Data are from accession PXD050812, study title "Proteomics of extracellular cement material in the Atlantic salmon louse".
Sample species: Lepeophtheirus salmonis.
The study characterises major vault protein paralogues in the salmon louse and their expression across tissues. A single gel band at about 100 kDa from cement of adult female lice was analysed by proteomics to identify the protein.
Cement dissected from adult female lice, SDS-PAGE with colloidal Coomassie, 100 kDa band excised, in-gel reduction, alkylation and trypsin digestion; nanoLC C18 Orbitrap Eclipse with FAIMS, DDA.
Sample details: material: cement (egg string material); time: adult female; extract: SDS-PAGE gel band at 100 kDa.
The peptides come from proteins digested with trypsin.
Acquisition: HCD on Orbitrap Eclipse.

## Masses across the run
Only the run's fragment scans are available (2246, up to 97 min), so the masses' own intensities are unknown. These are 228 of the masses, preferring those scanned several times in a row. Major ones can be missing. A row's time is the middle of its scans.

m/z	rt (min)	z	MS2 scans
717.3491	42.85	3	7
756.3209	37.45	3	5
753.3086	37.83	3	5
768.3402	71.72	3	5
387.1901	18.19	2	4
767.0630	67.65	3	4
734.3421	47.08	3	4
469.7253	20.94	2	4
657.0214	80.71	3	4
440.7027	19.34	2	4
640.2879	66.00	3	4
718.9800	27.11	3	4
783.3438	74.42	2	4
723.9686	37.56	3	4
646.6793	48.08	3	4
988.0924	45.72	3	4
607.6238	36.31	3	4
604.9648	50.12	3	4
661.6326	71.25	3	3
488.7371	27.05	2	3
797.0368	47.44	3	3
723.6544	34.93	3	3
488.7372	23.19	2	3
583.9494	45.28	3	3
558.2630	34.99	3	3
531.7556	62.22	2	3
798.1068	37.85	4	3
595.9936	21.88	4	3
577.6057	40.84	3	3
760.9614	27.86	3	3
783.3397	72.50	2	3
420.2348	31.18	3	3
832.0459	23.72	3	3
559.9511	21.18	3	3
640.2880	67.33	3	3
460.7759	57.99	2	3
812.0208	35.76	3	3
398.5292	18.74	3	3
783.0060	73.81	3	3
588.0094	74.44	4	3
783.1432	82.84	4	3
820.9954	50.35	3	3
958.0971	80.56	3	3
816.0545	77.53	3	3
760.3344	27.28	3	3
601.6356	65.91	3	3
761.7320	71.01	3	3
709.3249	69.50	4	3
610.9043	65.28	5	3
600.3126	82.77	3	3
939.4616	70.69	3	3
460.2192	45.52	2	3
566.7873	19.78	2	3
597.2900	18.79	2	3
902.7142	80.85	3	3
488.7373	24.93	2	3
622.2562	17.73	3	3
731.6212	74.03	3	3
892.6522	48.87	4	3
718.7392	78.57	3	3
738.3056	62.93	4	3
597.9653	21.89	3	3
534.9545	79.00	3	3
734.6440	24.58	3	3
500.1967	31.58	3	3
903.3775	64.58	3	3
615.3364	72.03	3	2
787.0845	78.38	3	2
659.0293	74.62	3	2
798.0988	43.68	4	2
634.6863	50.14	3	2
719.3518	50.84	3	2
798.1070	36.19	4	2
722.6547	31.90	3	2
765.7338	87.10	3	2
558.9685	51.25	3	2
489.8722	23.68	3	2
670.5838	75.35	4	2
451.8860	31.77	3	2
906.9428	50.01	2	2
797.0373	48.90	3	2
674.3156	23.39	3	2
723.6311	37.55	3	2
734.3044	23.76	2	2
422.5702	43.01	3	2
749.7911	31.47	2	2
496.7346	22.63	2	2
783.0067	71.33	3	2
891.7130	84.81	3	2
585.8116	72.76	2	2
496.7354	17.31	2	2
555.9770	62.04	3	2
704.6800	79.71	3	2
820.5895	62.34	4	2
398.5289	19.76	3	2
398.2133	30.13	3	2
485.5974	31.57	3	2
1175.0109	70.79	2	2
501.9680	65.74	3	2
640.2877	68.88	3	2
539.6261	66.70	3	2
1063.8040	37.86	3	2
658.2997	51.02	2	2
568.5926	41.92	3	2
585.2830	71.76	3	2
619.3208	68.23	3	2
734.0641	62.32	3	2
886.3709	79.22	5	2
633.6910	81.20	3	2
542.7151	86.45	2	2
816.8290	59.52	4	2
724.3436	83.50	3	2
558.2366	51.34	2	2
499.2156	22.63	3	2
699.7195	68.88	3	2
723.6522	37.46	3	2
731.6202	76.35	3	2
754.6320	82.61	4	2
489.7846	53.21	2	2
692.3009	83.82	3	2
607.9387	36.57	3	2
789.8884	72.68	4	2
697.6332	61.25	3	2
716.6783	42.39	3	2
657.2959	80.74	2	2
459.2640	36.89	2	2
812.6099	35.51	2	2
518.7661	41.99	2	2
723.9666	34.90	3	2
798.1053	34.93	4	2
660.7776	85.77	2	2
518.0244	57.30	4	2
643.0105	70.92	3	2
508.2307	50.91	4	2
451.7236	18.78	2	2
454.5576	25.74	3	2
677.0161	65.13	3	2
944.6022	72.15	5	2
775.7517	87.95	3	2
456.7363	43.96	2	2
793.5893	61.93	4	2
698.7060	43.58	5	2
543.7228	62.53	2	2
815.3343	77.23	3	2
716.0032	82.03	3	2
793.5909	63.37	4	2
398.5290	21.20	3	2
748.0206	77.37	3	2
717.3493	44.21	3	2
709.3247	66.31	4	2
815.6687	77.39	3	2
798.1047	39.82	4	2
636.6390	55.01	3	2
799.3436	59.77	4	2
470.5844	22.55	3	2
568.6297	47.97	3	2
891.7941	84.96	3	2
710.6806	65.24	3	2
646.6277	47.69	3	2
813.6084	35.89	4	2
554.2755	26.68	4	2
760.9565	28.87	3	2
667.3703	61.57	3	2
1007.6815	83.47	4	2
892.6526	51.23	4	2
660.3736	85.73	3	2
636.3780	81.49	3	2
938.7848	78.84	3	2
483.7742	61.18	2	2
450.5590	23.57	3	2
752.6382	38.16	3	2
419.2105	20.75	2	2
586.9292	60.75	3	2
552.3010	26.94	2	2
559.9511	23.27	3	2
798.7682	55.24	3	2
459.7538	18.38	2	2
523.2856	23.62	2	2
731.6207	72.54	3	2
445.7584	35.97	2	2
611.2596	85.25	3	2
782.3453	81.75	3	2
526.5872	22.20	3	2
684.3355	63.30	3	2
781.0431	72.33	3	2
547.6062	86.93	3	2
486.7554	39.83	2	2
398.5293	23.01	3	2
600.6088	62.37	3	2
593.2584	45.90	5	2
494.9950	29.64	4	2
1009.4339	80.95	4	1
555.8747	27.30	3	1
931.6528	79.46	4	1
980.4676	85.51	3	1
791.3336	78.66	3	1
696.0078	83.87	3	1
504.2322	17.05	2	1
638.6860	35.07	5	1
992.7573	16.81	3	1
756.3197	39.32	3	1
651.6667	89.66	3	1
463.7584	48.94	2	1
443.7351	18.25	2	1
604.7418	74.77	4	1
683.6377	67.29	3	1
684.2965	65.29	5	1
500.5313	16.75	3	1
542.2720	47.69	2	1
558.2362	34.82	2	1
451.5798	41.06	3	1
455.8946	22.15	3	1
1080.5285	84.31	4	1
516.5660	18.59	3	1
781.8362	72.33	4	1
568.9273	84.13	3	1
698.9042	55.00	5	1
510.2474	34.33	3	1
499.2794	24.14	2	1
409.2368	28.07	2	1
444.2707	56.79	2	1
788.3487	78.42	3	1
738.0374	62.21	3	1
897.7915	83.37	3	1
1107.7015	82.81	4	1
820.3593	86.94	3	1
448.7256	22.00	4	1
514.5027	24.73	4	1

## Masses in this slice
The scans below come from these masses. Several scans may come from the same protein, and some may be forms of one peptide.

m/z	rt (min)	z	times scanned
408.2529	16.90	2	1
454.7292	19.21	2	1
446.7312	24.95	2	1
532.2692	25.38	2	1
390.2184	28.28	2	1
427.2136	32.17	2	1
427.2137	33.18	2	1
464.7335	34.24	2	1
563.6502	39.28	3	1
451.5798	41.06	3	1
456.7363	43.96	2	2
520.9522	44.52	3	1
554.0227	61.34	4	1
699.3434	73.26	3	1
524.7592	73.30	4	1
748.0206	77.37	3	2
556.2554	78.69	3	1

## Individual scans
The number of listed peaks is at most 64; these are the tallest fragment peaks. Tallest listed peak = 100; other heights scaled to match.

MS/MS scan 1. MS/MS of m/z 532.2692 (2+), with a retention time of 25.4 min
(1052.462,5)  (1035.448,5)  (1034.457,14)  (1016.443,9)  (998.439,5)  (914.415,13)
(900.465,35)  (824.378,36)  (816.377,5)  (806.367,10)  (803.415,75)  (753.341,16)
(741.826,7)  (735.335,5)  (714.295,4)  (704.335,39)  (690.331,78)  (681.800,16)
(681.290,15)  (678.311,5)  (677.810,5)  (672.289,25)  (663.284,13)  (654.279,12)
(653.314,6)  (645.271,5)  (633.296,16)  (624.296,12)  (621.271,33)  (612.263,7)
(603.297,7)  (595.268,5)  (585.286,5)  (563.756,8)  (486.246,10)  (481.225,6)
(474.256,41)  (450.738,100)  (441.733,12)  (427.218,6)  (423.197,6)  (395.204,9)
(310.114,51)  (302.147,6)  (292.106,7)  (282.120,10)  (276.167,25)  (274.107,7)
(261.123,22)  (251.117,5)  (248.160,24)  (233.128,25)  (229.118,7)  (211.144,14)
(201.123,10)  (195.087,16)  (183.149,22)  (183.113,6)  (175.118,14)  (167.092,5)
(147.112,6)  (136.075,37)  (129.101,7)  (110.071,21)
Peak identities: 450.738 y(8)++ | 690.331 y(6) | 803.415 y(7) | 474.256 y(4) | 136.075 Imm-Y | 900.465 y(8) | 233.128 a(2) | 248.160 y(2) | 183.149 internal PL-CO | 261.123 b(2) | 211.144 internal PL | 441.733 y(8)-H2O++ | 201.123 internal LS | 229.118 y(4)-NH3++ | 129.101 y(1)-H2O | 603.297 y(5) | 147.112 y(1) | 183.113 internal LS-H2O | 653.314 internal PLSEPE | 427.218 internal PLSE | 816.377 b(7) | 585.286 y(5)-H2O
Match: YPLSEPETK
ID confidence: secure, 99%
Not ruled out: -
From: hypothetical protein (LSAA_3770, A0A7R8CGE0)

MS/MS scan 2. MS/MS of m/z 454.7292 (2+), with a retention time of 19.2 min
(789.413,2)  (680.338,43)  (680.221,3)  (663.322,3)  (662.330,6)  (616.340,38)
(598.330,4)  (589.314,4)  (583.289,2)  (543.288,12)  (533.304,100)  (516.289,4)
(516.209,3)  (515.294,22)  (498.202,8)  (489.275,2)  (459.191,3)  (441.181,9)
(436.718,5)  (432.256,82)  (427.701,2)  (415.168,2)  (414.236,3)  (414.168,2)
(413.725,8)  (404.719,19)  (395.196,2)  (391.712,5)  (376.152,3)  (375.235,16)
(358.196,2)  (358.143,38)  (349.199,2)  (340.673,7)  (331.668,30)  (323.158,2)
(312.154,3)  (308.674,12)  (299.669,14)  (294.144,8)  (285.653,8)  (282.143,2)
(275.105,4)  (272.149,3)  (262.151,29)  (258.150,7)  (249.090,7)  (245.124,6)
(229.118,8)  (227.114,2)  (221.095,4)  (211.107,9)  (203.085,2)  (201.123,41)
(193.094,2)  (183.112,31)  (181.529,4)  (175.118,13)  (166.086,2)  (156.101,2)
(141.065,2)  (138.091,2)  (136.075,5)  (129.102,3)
Peak identities: 533.304 y(5) | 432.256 y(4) | 680.338 y(6) | 201.123 a(2) | 358.143 b(3)-H2O | 616.340 y(6)-CH4SO | 331.668 y(6)-H2O++ | 262.151 y(2) | 515.294 y(5)-H2O | 375.235 y(3) | 175.118 y(1) | 308.674 y(6)-CH4SO++ | 211.107 b(2)-H2O | 229.118 b(2) | 258.150 y(5)-H2O++ | 249.090 internal M(+15.99)T | 340.673 y(6)++ | 662.330 y(6)-H2O | 245.124 y(2)-NH3 | 221.095 internal M(+15.99)T-CO | 376.152 b(3) | 312.154 b(3)-CH4SO | 459.191 b(4)-H2O | 516.209 b(5)-H2O
Match: EVM(+15.99)TGLSR
ID confidence: secure, 99%
Not ruled out: -
From: hypothetical protein (LSAA_3770, A0A7R8CGE0)

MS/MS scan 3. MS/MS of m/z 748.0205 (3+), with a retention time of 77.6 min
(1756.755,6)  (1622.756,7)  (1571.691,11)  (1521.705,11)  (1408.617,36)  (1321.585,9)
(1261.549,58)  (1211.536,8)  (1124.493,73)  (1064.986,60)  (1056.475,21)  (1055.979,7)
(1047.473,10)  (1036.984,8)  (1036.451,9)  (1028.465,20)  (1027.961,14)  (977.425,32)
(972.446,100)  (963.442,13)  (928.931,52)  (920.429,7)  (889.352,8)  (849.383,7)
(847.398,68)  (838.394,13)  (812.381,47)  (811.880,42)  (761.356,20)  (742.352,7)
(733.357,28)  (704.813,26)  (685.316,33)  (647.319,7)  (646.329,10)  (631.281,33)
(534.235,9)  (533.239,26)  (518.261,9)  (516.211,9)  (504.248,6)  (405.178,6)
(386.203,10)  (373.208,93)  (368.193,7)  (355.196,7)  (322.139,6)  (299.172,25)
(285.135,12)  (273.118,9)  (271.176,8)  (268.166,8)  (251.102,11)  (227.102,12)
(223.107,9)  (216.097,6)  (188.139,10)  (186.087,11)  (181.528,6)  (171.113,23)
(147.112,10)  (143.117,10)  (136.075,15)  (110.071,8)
Peak identities: 972.446 y(16)++ | 373.208 y(3) | 1124.493 y(9) | 847.398 y(14)++ | 1064.986 y(18)++ | 1261.549 y(10) | 928.931 y(15)++ | 812.381 y(13)++ 13C | 811.880 y(13)++ | 1408.617 y(11) | 631.281 y(10)++ | 977.425 y(8) | 733.357 y(6) | 533.239 y(4) | 704.813 y(11)++ | 299.172 b(3) | 171.113 b(2) | 1056.475 y(18)-NH3++ | 1028.465 y(17)-NH3++ 13C | 761.356 y(12)++ | 136.075 Imm-Y | 1027.961 y(17)-NH3++ | 963.442 y(16)-H2O++ | 838.394 y(14)-H2O++ | 227.102 internal PE | 285.135 internal FH | 186.087 internal GQ | 251.102 internal SY | 1521.705 y(12) | 147.112 y(1) | 646.329 y(5) | 143.117 a(2) | 386.203 b(4) | 273.118 internal GQS | 516.211 y(4)-NH3 | 223.107 internal SY-CO | 110.071 Imm-H | 271.176 a(3) | 1622.756 y(13) | 368.193 b(4)-H2O | 742.352 p-NH3+++ | 355.196 y(3)-H2O | 1055.979 y(18)-H2O++ | 322.139 internal SYA | 216.097 internal QS
Match: LGQSYATLFHFEDSLC(+57.02)PEK
ID confidence: secure, 99%
Not ruled out: -
From: hypothetical protein (LSAA_3770, A0A7R8CGE0)

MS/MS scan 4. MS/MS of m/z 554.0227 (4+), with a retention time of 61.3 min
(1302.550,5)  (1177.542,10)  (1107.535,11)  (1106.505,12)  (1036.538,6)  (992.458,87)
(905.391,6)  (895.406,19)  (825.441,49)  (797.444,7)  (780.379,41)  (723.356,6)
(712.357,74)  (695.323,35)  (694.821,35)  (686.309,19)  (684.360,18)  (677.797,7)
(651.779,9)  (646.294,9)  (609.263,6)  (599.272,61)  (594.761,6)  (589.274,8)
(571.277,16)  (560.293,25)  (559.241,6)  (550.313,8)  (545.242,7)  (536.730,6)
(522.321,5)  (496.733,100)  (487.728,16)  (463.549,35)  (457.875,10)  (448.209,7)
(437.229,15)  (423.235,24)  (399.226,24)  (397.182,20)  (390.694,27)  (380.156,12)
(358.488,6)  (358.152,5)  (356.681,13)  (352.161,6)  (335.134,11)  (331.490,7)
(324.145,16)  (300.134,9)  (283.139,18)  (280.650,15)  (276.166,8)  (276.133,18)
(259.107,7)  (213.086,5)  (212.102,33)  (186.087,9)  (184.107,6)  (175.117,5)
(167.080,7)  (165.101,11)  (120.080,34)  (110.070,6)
Peak identities: 496.733 y(8)++ | 992.458 y(8) | 712.357 b(5) | 599.272 b(4) | 825.441 b(6) | 780.379 y(6) | 695.323 b(5)-NH3 | 463.549 y(12)+++ | 694.821 y(12)++ | 120.080 Imm-F | 212.102 internal PN | 390.694 y(6)++ | 560.293 y(4) | 423.235 y(3) | 397.182 internal PNAN | 895.406 y(7) | 686.309 y(12)-NH3++ | 684.360 a(5) | 276.133 b(2) | 283.139 internal PNA | 571.277 a(4) | 487.728 y(8)-H2O++ | 324.145 internal WH | 437.229 internal WHI | 280.650 y(4)++ | 356.681 b(5)++ | 1106.505 y(9) | 1177.542 y(10) | 646.294 y(11)++ | 186.087 internal NA | 550.313 internal WHII | 589.274 y(10)++ | 276.166 y(2) | 331.490 y(8)+++ | 545.242 y(9)-NH3++ | 797.444 a(6) | 448.209 y(7)++ | 259.107 b(2)-NH3 | 184.107 internal PN-CO | 609.263 internal PNANPD | 1036.538 b(8) | 110.070 Imm-H | 723.356 y(5) | 213.086 internal PD | 358.152 internal GYH | 175.117 y(1)
Match: FQWHIIPNANPDGYHFTR
ID confidence: secure, 99%
Not ruled out: -
From: hypothetical protein (LSAA_3770, A0A7R8CGE0)

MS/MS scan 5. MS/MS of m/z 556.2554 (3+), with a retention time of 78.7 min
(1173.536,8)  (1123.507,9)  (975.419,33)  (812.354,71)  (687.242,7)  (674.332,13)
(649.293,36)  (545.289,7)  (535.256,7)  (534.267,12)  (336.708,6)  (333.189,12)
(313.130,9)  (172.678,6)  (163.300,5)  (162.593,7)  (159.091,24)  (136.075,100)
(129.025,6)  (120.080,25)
Peak identities: 136.075 Imm-Y | 812.354 y(6) | 649.293 y(5) | 975.419 y(7) | 120.080 Imm-F | 159.091 Imm-W | 674.332 b(6)-H2O | 333.189 y(2) | 534.267 y(4)
Match: LTGSWFYYDNSWK
ID confidence: probable, 90%
Not ruled out: -
From: hypothetical protein (LSAA_3770, A0A7R8CGE0)

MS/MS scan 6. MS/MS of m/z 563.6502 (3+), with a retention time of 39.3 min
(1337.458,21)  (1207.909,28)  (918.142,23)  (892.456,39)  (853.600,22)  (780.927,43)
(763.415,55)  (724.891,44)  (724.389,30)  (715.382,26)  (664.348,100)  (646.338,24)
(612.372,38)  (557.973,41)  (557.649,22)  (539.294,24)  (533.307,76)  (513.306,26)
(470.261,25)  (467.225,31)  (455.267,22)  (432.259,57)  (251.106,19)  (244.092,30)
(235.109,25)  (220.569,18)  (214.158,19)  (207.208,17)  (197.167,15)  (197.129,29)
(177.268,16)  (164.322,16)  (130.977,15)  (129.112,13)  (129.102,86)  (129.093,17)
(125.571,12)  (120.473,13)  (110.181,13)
Peak identities: 664.348 y(6) | 533.307 y(5) | 432.259 y(4) | 763.415 y(7) | 724.891 y(13)++ 13C | 780.927 y(14)++ | 557.973 p-NH3+++ | 892.456 y(8) | 612.372 b(5) | 724.389 y(13)++ | 715.382 y(13)-H2O++ | 513.306 b(9)++ | 539.294 y(10)++ | 646.338 y(6)-H2O | 557.649 p-H2O+++
Match: KIQEIGKEVMTGLSR
ID confidence: secure, 99%
Not ruled out: -
From: hypothetical protein (LSAA_3770, A0A7R8CGE0)

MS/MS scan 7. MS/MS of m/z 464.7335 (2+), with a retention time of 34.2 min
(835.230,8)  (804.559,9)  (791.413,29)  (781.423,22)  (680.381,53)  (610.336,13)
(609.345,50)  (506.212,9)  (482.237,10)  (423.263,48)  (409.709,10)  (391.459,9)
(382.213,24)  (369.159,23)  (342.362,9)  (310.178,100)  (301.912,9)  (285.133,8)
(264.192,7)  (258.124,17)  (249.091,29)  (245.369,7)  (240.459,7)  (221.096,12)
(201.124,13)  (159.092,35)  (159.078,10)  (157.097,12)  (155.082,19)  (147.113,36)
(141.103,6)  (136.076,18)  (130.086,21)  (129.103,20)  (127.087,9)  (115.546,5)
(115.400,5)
Peak identities: 310.178 y(2) | 680.381 y(5) | 609.345 y(4) | 423.263 y(3) | 147.113 y(1) | 159.092 Imm-W | 249.091 b(2) | 382.213 y(6)-H2O++ | 781.423 y(6) | 130.086 y(1)-NH3 | 129.103 y(1)-H2O | 136.076 Imm-Y | 258.124 internal AW | 221.096 a(2) | 506.212 b(4)
Match: M(+15.99)TAWIYK
ID confidence: secure, 99%
Not ruled out: -
From: hypothetical protein (LSAA_3770, A0A7R8CGE0)

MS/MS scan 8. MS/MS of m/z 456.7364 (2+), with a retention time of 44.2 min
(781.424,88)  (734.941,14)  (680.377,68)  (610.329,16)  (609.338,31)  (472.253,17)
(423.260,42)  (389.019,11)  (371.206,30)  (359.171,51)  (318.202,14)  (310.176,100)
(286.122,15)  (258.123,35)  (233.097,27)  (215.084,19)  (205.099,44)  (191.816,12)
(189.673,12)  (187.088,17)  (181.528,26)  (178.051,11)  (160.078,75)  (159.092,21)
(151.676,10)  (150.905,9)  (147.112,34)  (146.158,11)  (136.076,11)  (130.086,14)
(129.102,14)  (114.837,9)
Against scan 7, the neutral mass is about 15.99 Da lighter. The peaks in common include scan 7's y(1), y(2), y(3), y(4), y(5) and y(6). Shifted by that mass: scan 7's b(2) to 233.097.
Peak identities: 310.176 y(2) | 781.424 y(6) | 680.377 y(5) | 359.171 internal TAW | 205.099 a(2) | 423.260 y(3) | 258.123 internal AW | 147.112 y(1) | 609.338 y(4) | 371.206 internal AWI | 233.097 b(2) | 159.092 Imm-W | 215.084 b(2)-H2O | 472.253 internal TAWI | 286.122 b(3)-H2O | 129.102 y(1)-H2O | 130.086 y(1)-NH3 | 136.076 Imm-Y
Match: MTAWIYK
ID confidence: secure, 99%
Not ruled out: -
From: hypothetical protein (LSAA_3770, A0A7R8CGE0)

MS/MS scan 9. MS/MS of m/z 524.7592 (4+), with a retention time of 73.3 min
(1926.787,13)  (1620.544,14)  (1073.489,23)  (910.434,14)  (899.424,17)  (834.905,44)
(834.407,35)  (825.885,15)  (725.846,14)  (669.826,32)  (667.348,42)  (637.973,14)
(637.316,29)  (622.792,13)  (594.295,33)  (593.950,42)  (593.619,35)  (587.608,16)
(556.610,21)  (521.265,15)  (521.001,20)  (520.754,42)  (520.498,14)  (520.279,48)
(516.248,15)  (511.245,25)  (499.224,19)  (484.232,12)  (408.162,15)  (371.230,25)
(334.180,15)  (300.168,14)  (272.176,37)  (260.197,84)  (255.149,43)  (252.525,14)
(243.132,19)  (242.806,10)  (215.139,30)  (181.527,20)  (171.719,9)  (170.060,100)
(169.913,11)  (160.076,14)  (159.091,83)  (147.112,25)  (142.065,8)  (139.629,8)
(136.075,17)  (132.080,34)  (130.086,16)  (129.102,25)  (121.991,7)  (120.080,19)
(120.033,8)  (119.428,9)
Peak identities: 260.197 y(2) | 159.091 Imm-W | 520.279 y(4) | 834.905 y(13)++ 13C | 667.348 y(5) | 272.176 a(2) | 834.407 y(13)++ | 669.826 y(10)++ | 215.139 internal LE-CO | 637.316 y(15)+++ | 129.102 y(1)-H2O | 147.112 y(1) | 371.230 y(3)-H2O | 1073.489 y(8) | 556.610 y(13)+++ | 120.080 Imm-F | 243.132 internal LE | 136.075 Imm-Y | 130.086 y(1)-NH3 | 516.248 b(4) | 334.180 y(5)++ | 825.885 y(13)-NH3++ | 300.168 b(2) | 725.846 y(11)-NH3++ | 520.498 p-NH3++++ | 910.434 y(7)
Match: WLESLEHKYNEFMEIK
ID confidence: secure, 99%
Not ruled out: -
From: hypothetical protein (LSAA_3770, A0A7R8CGE0)

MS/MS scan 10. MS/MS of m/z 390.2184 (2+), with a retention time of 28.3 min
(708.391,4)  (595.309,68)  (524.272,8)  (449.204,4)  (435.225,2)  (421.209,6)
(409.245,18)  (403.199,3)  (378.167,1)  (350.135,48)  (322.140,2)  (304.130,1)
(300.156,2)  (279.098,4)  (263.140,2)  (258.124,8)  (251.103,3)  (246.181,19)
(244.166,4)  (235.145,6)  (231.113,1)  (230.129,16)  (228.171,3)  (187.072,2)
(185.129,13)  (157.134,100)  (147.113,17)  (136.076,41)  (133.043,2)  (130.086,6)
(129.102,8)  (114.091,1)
Peak identities: 157.134 a(2) | 595.309 y(5) | 350.135 internal ADY | 136.076 Imm-Y | 246.181 y(2) | 409.245 y(3) | 147.113 y(1) | 185.129 b(2) | 524.272 y(4) | 129.102 y(1)-H2O | 130.086 y(1)-NH3 | 235.145 internal YV-CO | 708.391 y(6) | 449.204 internal ADYV | 279.098 internal DY | 251.103 internal DY-CO | 228.171 a(3) | 263.140 internal YV | 300.156 internal IAD | 187.072 internal AD | 378.167 internal DYV
Match: AIADYVK
ID confidence: secure, 99%
Not ruled out: -
From: hypothetical protein (LSAA_3770, A0A7R8CGE0)

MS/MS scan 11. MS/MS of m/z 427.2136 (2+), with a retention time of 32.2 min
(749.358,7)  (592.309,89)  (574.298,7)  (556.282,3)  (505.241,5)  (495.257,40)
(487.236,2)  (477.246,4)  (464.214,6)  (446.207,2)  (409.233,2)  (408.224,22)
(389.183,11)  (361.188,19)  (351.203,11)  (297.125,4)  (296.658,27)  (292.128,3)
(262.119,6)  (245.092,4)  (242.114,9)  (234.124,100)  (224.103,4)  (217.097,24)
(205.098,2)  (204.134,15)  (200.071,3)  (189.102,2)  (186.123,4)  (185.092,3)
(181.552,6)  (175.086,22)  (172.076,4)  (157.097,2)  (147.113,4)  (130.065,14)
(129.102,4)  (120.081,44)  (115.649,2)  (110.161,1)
Peak identities: 234.124 a(2) | 592.309 y(6) | 120.081 Imm-F | 495.257 y(5) | 296.658 y(6)++ | 408.224 y(4) | 361.188 y(7)-H2O++ | 204.134 y(2) | 351.203 y(3) | 389.183 internal FPSG | 242.114 internal PSG | 574.298 y(6)-H2O | 262.119 b(2) | 224.103 internal PSG-H2O | 129.102 y(1)-H2O | 147.113 y(1) | 186.123 y(2)-H2O | 477.246 y(5)-H2O | 245.092 b(2)-NH3 | 185.092 internal PS | 292.128 internal SGF | 157.097 internal PS-CO | 446.207 b(4) | 205.098 internal GF
Match: NFPSGFGK
ID confidence: secure, 99%
Not ruled out: -
From: hypothetical protein (LSAA_3770, A0A7R8CGE0)

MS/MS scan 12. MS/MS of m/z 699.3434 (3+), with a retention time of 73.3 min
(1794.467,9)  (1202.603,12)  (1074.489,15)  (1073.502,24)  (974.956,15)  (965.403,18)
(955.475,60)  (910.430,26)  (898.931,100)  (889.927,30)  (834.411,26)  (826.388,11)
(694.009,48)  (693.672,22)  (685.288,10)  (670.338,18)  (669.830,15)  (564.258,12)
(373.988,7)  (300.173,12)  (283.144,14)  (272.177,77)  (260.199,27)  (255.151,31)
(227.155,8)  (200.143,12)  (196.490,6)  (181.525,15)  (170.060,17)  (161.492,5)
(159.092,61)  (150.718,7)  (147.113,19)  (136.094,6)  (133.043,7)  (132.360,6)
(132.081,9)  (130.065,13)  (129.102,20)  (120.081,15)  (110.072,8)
The same neutral mass as scan 9, at another charge and at about the same time. Shared peaks include scan 9's b(2), y(1), y(2), y(7), y(8), y(10)++ and y(13)++.
Peak identities: 898.931 y(14)++ | 272.177 a(2) | 159.092 Imm-W | 955.475 y(15)++ | 694.009 p-NH3+++ 13C | 889.927 y(14)-H2O++ | 260.199 y(2) | 910.430 y(7) | 834.411 y(13)++ | 1073.502 y(8) | 693.672 p-NH3+++ | 129.102 y(1)-H2O | 147.113 y(1) | 669.830 y(10)++ | 120.081 Imm-F | 300.173 b(2) | 110.072 Imm-H
Match: WLESLEHKYNEFMEIK
ID confidence: secure, 99%
Not ruled out: -
From: hypothetical protein (LSAA_3770, A0A7R8CGE0)

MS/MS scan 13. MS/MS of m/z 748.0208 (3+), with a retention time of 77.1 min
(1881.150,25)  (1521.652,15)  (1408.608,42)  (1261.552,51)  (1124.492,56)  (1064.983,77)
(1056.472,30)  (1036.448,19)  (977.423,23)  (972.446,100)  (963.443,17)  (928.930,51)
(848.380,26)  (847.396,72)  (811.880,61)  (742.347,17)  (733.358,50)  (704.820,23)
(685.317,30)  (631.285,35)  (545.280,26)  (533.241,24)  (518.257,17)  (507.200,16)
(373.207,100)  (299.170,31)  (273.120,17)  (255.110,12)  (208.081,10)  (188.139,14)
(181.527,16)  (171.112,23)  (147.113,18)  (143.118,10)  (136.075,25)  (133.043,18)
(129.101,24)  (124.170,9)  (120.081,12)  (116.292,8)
Same precursor as scan 3. Recurring here: scan 3's y(10)++, y(11), y(11)++, y(13)++, y(14)++, y(15)++, y(16)++ and y(18)++.
Peak identities: 373.207 y(3) | 972.446 y(16)++ | 1064.983 y(18)++ | 847.396 y(14)++ | 811.880 y(13)++ | 1124.492 y(9) | 1261.552 y(10) | 928.930 y(15)++ | 733.358 y(6) | 1408.608 y(11) | 631.285 y(10)++ | 299.170 b(3) | 1056.472 y(18)-NH3++ | 848.380 y(7) | 136.075 Imm-Y | 533.241 y(4) | 129.101 y(1)-H2O | 704.820 y(11)++ | 977.423 y(8) | 171.112 b(2) | 147.113 y(1) | 133.043 Imm-C(cam) | 742.347 p-NH3+++ | 963.443 y(16)-H2O++ | 273.120 internal GQS | 255.110 internal GQS-H2O | 120.081 Imm-F | 143.118 a(2)
Match: LGQSYATLFHFEDSLC(+57.02)PEK
ID confidence: secure, 99%
Not ruled out: -
From: hypothetical protein (LSAA_3770, A0A7R8CGE0)

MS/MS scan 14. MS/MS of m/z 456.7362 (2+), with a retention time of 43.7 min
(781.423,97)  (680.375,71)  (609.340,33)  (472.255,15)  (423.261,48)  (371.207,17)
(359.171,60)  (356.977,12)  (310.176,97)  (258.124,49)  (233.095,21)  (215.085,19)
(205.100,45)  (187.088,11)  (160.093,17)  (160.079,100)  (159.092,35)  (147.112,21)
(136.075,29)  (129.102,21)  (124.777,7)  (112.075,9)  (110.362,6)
The same precursor as scan 8. Recurring here: scan 8's b(2), y(1), y(2), y(3), y(4), y(5) and y(6).
Peak identities: 781.423 y(6) | 310.176 y(2) | 680.375 y(5) | 359.171 internal TAW | 258.124 internal AW | 423.261 y(3) | 205.100 a(2) | 159.092 Imm-W | 609.340 y(4) | 136.075 Imm-Y | 147.112 y(1) | 129.102 y(1)-H2O | 233.095 b(2) | 215.085 b(2)-H2O | 371.207 internal AWI | 472.255 internal TAWI
Match: MTAWIYK
ID confidence: secure, 99%
Not ruled out: -
From: hypothetical protein (LSAA_3770, A0A7R8CGE0)

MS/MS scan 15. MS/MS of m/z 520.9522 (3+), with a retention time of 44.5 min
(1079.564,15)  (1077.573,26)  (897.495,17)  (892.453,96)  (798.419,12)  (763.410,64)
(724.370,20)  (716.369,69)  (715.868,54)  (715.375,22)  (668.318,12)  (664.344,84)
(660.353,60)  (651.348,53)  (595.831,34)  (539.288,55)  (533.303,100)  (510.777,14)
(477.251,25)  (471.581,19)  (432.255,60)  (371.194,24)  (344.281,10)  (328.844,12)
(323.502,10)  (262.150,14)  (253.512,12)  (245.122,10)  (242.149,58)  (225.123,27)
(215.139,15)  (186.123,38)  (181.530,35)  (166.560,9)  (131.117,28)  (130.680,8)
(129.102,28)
Relative to scan 6, the neutral mass is about 128.09 Da lighter. Recurring here: that scan's y(4), y(5), y(6), y(7), y(8) and y(10)++. Shifted by that mass, divided by the ion's charge: scan 6's y(13)++ to 660.353 (y(12)++ here).
Peak identities: 533.303 y(5) | 892.453 y(8) | 664.344 y(6) | 716.369 y(13)-NH3++ 13C | 763.410 y(7) | 660.353 y(12)++ | 432.255 y(4) | 242.149 b(2) | 539.288 y(10)++ | 715.868 y(13)-NH3++ | 651.348 y(12)-H2O++ | 186.123 internal GK | 595.831 y(11)++ | 225.123 b(2)-NH3 | 1077.573 y(10) | 371.194 b(3) | 715.375 y(13)-H2O++ | 897.495 b(8) | 510.777 y(9)++ | 262.150 y(2) | 245.122 y(2)-NH3
Match: IQEIGKEVMTGLSR
ID confidence: secure, 99%
Not ruled out: -
From: hypothetical protein (LSAA_3770, A0A7R8CGE0)

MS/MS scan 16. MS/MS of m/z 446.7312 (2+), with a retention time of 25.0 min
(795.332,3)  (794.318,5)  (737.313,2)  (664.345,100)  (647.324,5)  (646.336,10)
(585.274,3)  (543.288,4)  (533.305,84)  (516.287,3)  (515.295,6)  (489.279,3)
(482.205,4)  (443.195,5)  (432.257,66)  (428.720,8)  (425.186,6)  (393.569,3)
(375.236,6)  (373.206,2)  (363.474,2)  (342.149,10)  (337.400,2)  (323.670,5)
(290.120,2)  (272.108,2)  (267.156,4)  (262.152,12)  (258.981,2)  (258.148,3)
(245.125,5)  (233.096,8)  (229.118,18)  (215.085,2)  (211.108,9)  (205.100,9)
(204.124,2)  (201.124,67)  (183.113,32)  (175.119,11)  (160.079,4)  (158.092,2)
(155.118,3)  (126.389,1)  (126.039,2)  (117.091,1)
Against scan 2, the neutral mass is about 16.00 Da lighter. The peaks in common include that scan's b(2), y(1), y(2), y(3), y(4) and y(5). Shifted by that mass: scan 2's y(6) to 664.345.
Peak identities: 664.345 y(6) | 533.305 y(5) | 201.124 a(2) | 432.257 y(4) | 229.118 b(2) | 262.152 y(2) | 175.119 y(1) | 646.336 y(6)-H2O | 342.149 b(3)-H2O | 211.108 b(2)-H2O | 205.100 internal MT-CO | 233.096 internal MT | 515.295 y(5)-H2O | 375.236 y(3) | 323.670 y(6)-H2O++ | 245.125 y(2)-NH3 | 647.324 y(6)-NH3 | 443.195 b(4)-H2O | 267.156 y(5)++ | 258.148 y(5)-H2O++ | 215.085 internal MT-H2O | 373.206 y(7)-H2O++ | 272.108 internal MTG-H2O | 290.120 internal MTG | 158.092 y(1)-NH3
Match: EVMTGLSR
ID confidence: secure, 99%
Not ruled out: -
From: hypothetical protein (LSAA_3770, A0A7R8CGE0)

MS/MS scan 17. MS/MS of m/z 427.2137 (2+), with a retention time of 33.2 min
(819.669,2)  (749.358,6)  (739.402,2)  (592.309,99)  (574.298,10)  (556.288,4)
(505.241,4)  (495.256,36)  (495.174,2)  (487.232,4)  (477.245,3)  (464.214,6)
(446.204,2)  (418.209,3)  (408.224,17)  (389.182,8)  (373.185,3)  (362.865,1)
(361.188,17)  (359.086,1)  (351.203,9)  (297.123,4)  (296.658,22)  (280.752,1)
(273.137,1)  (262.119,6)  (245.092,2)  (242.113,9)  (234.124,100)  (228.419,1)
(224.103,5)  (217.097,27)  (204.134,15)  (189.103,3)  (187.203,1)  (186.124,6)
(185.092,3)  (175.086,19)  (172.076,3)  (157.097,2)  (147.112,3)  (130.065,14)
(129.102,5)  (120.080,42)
The same precursor as scan 11. Recurring here: that scan's b(4), y(1), y(2), y(3), y(4), y(5), y(6) and y(6)++.
Peak identities: 234.124 a(2) | 592.309 y(6) | 120.080 Imm-F | 495.256 y(5) | 296.658 y(6)++ | 408.224 y(4) | 361.188 y(7)-H2O++ | 204.134 y(2) | 574.298 y(6)-H2O | 242.113 internal PSG | 351.203 y(3) | 389.182 internal FPSG | 262.119 b(2) | 186.124 y(2)-H2O | 224.103 internal PSG-H2O | 129.102 y(1)-H2O | 185.092 internal PS | 477.245 y(5)-H2O | 418.209 p-H2O++ | 147.112 y(1) | 446.204 b(4) | 245.092 b(2)-NH3 | 157.097 internal PS-CO
Match: NFPSGFGK
ID confidence: secure, 99%
Not ruled out: -
From: hypothetical protein (LSAA_3770, A0A7R8CGE0)

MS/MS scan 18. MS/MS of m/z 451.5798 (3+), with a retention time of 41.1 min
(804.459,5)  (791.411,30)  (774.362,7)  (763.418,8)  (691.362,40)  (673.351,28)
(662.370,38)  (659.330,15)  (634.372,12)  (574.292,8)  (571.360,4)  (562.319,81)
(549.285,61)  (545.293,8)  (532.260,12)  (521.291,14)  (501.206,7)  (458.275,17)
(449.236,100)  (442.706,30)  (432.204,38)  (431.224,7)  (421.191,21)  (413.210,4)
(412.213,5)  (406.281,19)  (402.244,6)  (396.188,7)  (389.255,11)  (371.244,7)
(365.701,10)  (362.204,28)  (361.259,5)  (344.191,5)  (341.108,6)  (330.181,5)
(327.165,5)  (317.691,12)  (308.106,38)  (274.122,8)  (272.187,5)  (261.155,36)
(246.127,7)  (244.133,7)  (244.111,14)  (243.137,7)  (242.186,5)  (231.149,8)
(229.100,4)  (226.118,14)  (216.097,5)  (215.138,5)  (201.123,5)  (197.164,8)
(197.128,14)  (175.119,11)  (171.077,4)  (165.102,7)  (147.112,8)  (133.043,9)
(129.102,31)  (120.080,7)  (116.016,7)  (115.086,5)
Peak identities: 449.236 y(4) | 562.319 y(5) | 549.285 b(4) | 691.362 y(6) | 308.106 internal FC(+57.02) | 662.370 b(5) | 261.155 y(2) | 129.102 y(1)-H2O | 791.411 b(6) | 673.351 y(6)-H2O | 362.204 y(3) | 421.191 internal IFC(+57.02) | 521.291 a(4) | 532.260 b(4)-NH3 | 634.372 a(5) | 389.255 b(3) | 133.043 Imm-C(cam) | 147.112 y(1) | 274.122 internal C(+57.02)I | 545.293 y(5)-NH3 | 763.418 a(6) | 431.224 y(4)-H2O | 246.127 internal C(+57.02)I-CO | 371.244 b(3)-H2O | 120.080 Imm-F | 361.259 a(3) | 344.191 y(3)-H2O | 242.186 b(2) | 216.097 internal TN | 201.123 internal IS
Match: KIFC(+57.02)IEISTNK
ID confidence: secure, 99%
Not ruled out: -
From: hypothetical protein (LSAA_3770, A0A7R8CGE0)

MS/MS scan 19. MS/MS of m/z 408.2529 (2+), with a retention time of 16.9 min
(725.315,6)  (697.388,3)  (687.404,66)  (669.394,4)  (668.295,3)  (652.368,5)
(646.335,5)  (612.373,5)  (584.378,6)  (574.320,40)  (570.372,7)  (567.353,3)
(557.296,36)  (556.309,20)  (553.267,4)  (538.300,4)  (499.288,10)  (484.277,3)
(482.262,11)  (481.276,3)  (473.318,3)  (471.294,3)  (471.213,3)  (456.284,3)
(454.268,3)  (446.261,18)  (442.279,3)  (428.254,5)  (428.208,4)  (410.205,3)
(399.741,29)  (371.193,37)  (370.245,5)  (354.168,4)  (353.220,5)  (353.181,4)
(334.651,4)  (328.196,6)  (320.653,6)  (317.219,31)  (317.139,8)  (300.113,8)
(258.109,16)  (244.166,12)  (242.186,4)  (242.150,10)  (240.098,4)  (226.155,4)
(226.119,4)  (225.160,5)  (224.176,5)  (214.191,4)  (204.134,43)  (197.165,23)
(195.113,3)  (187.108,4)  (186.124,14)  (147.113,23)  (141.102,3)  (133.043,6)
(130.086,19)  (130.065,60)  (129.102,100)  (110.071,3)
Peak identities: 129.102 y(1)-H2O | 687.404 y(6) | 204.134 y(2) | 574.320 y(5) | 371.193 internal IQE | 557.296 y(5)-NH3 | 317.219 y(3) | 399.741 p-NH3++ | 147.113 y(1) | 556.309 y(5)-H2O | 130.086 y(1)-NH3 | 446.261 y(4) | 258.109 internal QE | 186.124 y(2)-H2O | 482.262 b(4)-NH3 | 242.150 internal IQ | 499.288 b(4) | 584.378 a(5) | 428.254 y(4)-H2O | 612.373 b(5) | 225.160 b(2)-NH3 | 224.176 b(2)-H2O | 370.245 b(3) | 353.220 b(3)-NH3 | 652.368 b(6)-NH3 | 669.394 b(6) | 214.191 a(2) | 240.098 internal QE-H2O | 187.108 y(2)-NH3 | 353.181 internal IQE-H2O | 242.186 b(2) | 481.276 b(4)-H2O | 471.294 a(4) | 484.277 internal IQEI
Match: KIQEIGK
ID confidence: secure, 99%
Not ruled out: -
From: hypothetical protein (LSAA_3770, A0A7R8CGE0)

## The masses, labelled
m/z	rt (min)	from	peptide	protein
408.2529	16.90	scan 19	KIQEIGK	hypothetical protein (A0A7R8CGE0)
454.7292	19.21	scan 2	EVM(+15.99)TGLSR	hypothetical protein (A0A7R8CGE0)
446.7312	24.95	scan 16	EVMTGLSR	hypothetical protein (A0A7R8CGE0)
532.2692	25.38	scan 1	YPLSEPETK	hypothetical protein (A0A7R8CGE0)
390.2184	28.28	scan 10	AIADYVK	hypothetical protein (A0A7R8CGE0)
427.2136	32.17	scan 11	NFPSGFGK	hypothetical protein (A0A7R8CGE0)
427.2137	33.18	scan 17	NFPSGFGK	hypothetical protein (A0A7R8CGE0)
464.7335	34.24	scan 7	M(+15.99)TAWIYK	hypothetical protein (A0A7R8CGE0)
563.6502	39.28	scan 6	KIQEIGKEVMTGLSR	hypothetical protein (A0A7R8CGE0)
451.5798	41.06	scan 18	KIFC(+57.02)IEISTNK	hypothetical protein (A0A7R8CGE0)
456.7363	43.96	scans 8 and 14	MTAWIYK	hypothetical protein (A0A7R8CGE0)
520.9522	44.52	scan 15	IQEIGKEVMTGLSR	hypothetical protein (A0A7R8CGE0)
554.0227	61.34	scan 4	FQWHIIPNANPDGYHFTR	hypothetical protein (A0A7R8CGE0)
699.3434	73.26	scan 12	WLESLEHKYNEFMEIK	hypothetical protein (A0A7R8CGE0)
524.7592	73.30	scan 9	WLESLEHKYNEFMEIK	hypothetical protein (A0A7R8CGE0)
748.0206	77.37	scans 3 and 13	LGQSYATLFHFEDSLC(+57.02)PEK	hypothetical protein (A0A7R8CGE0)
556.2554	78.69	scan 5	LTGSWFYYDNSWK	hypothetical protein (A0A7R8CGE0)

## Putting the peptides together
- Scans 1, 2, 3, 4, 5, 6, 7, 8, 9, 10, 11, 12, 13, 14, 15, 16, 17, 18 and 19: 13 peptides of hypothetical protein (LSAA_3770, A0A7R8CGE0). These scans cover residues 60-75, 85-95, 122-139, 166-173, 187-202, 307-328 and 428-459 of its 470 residues.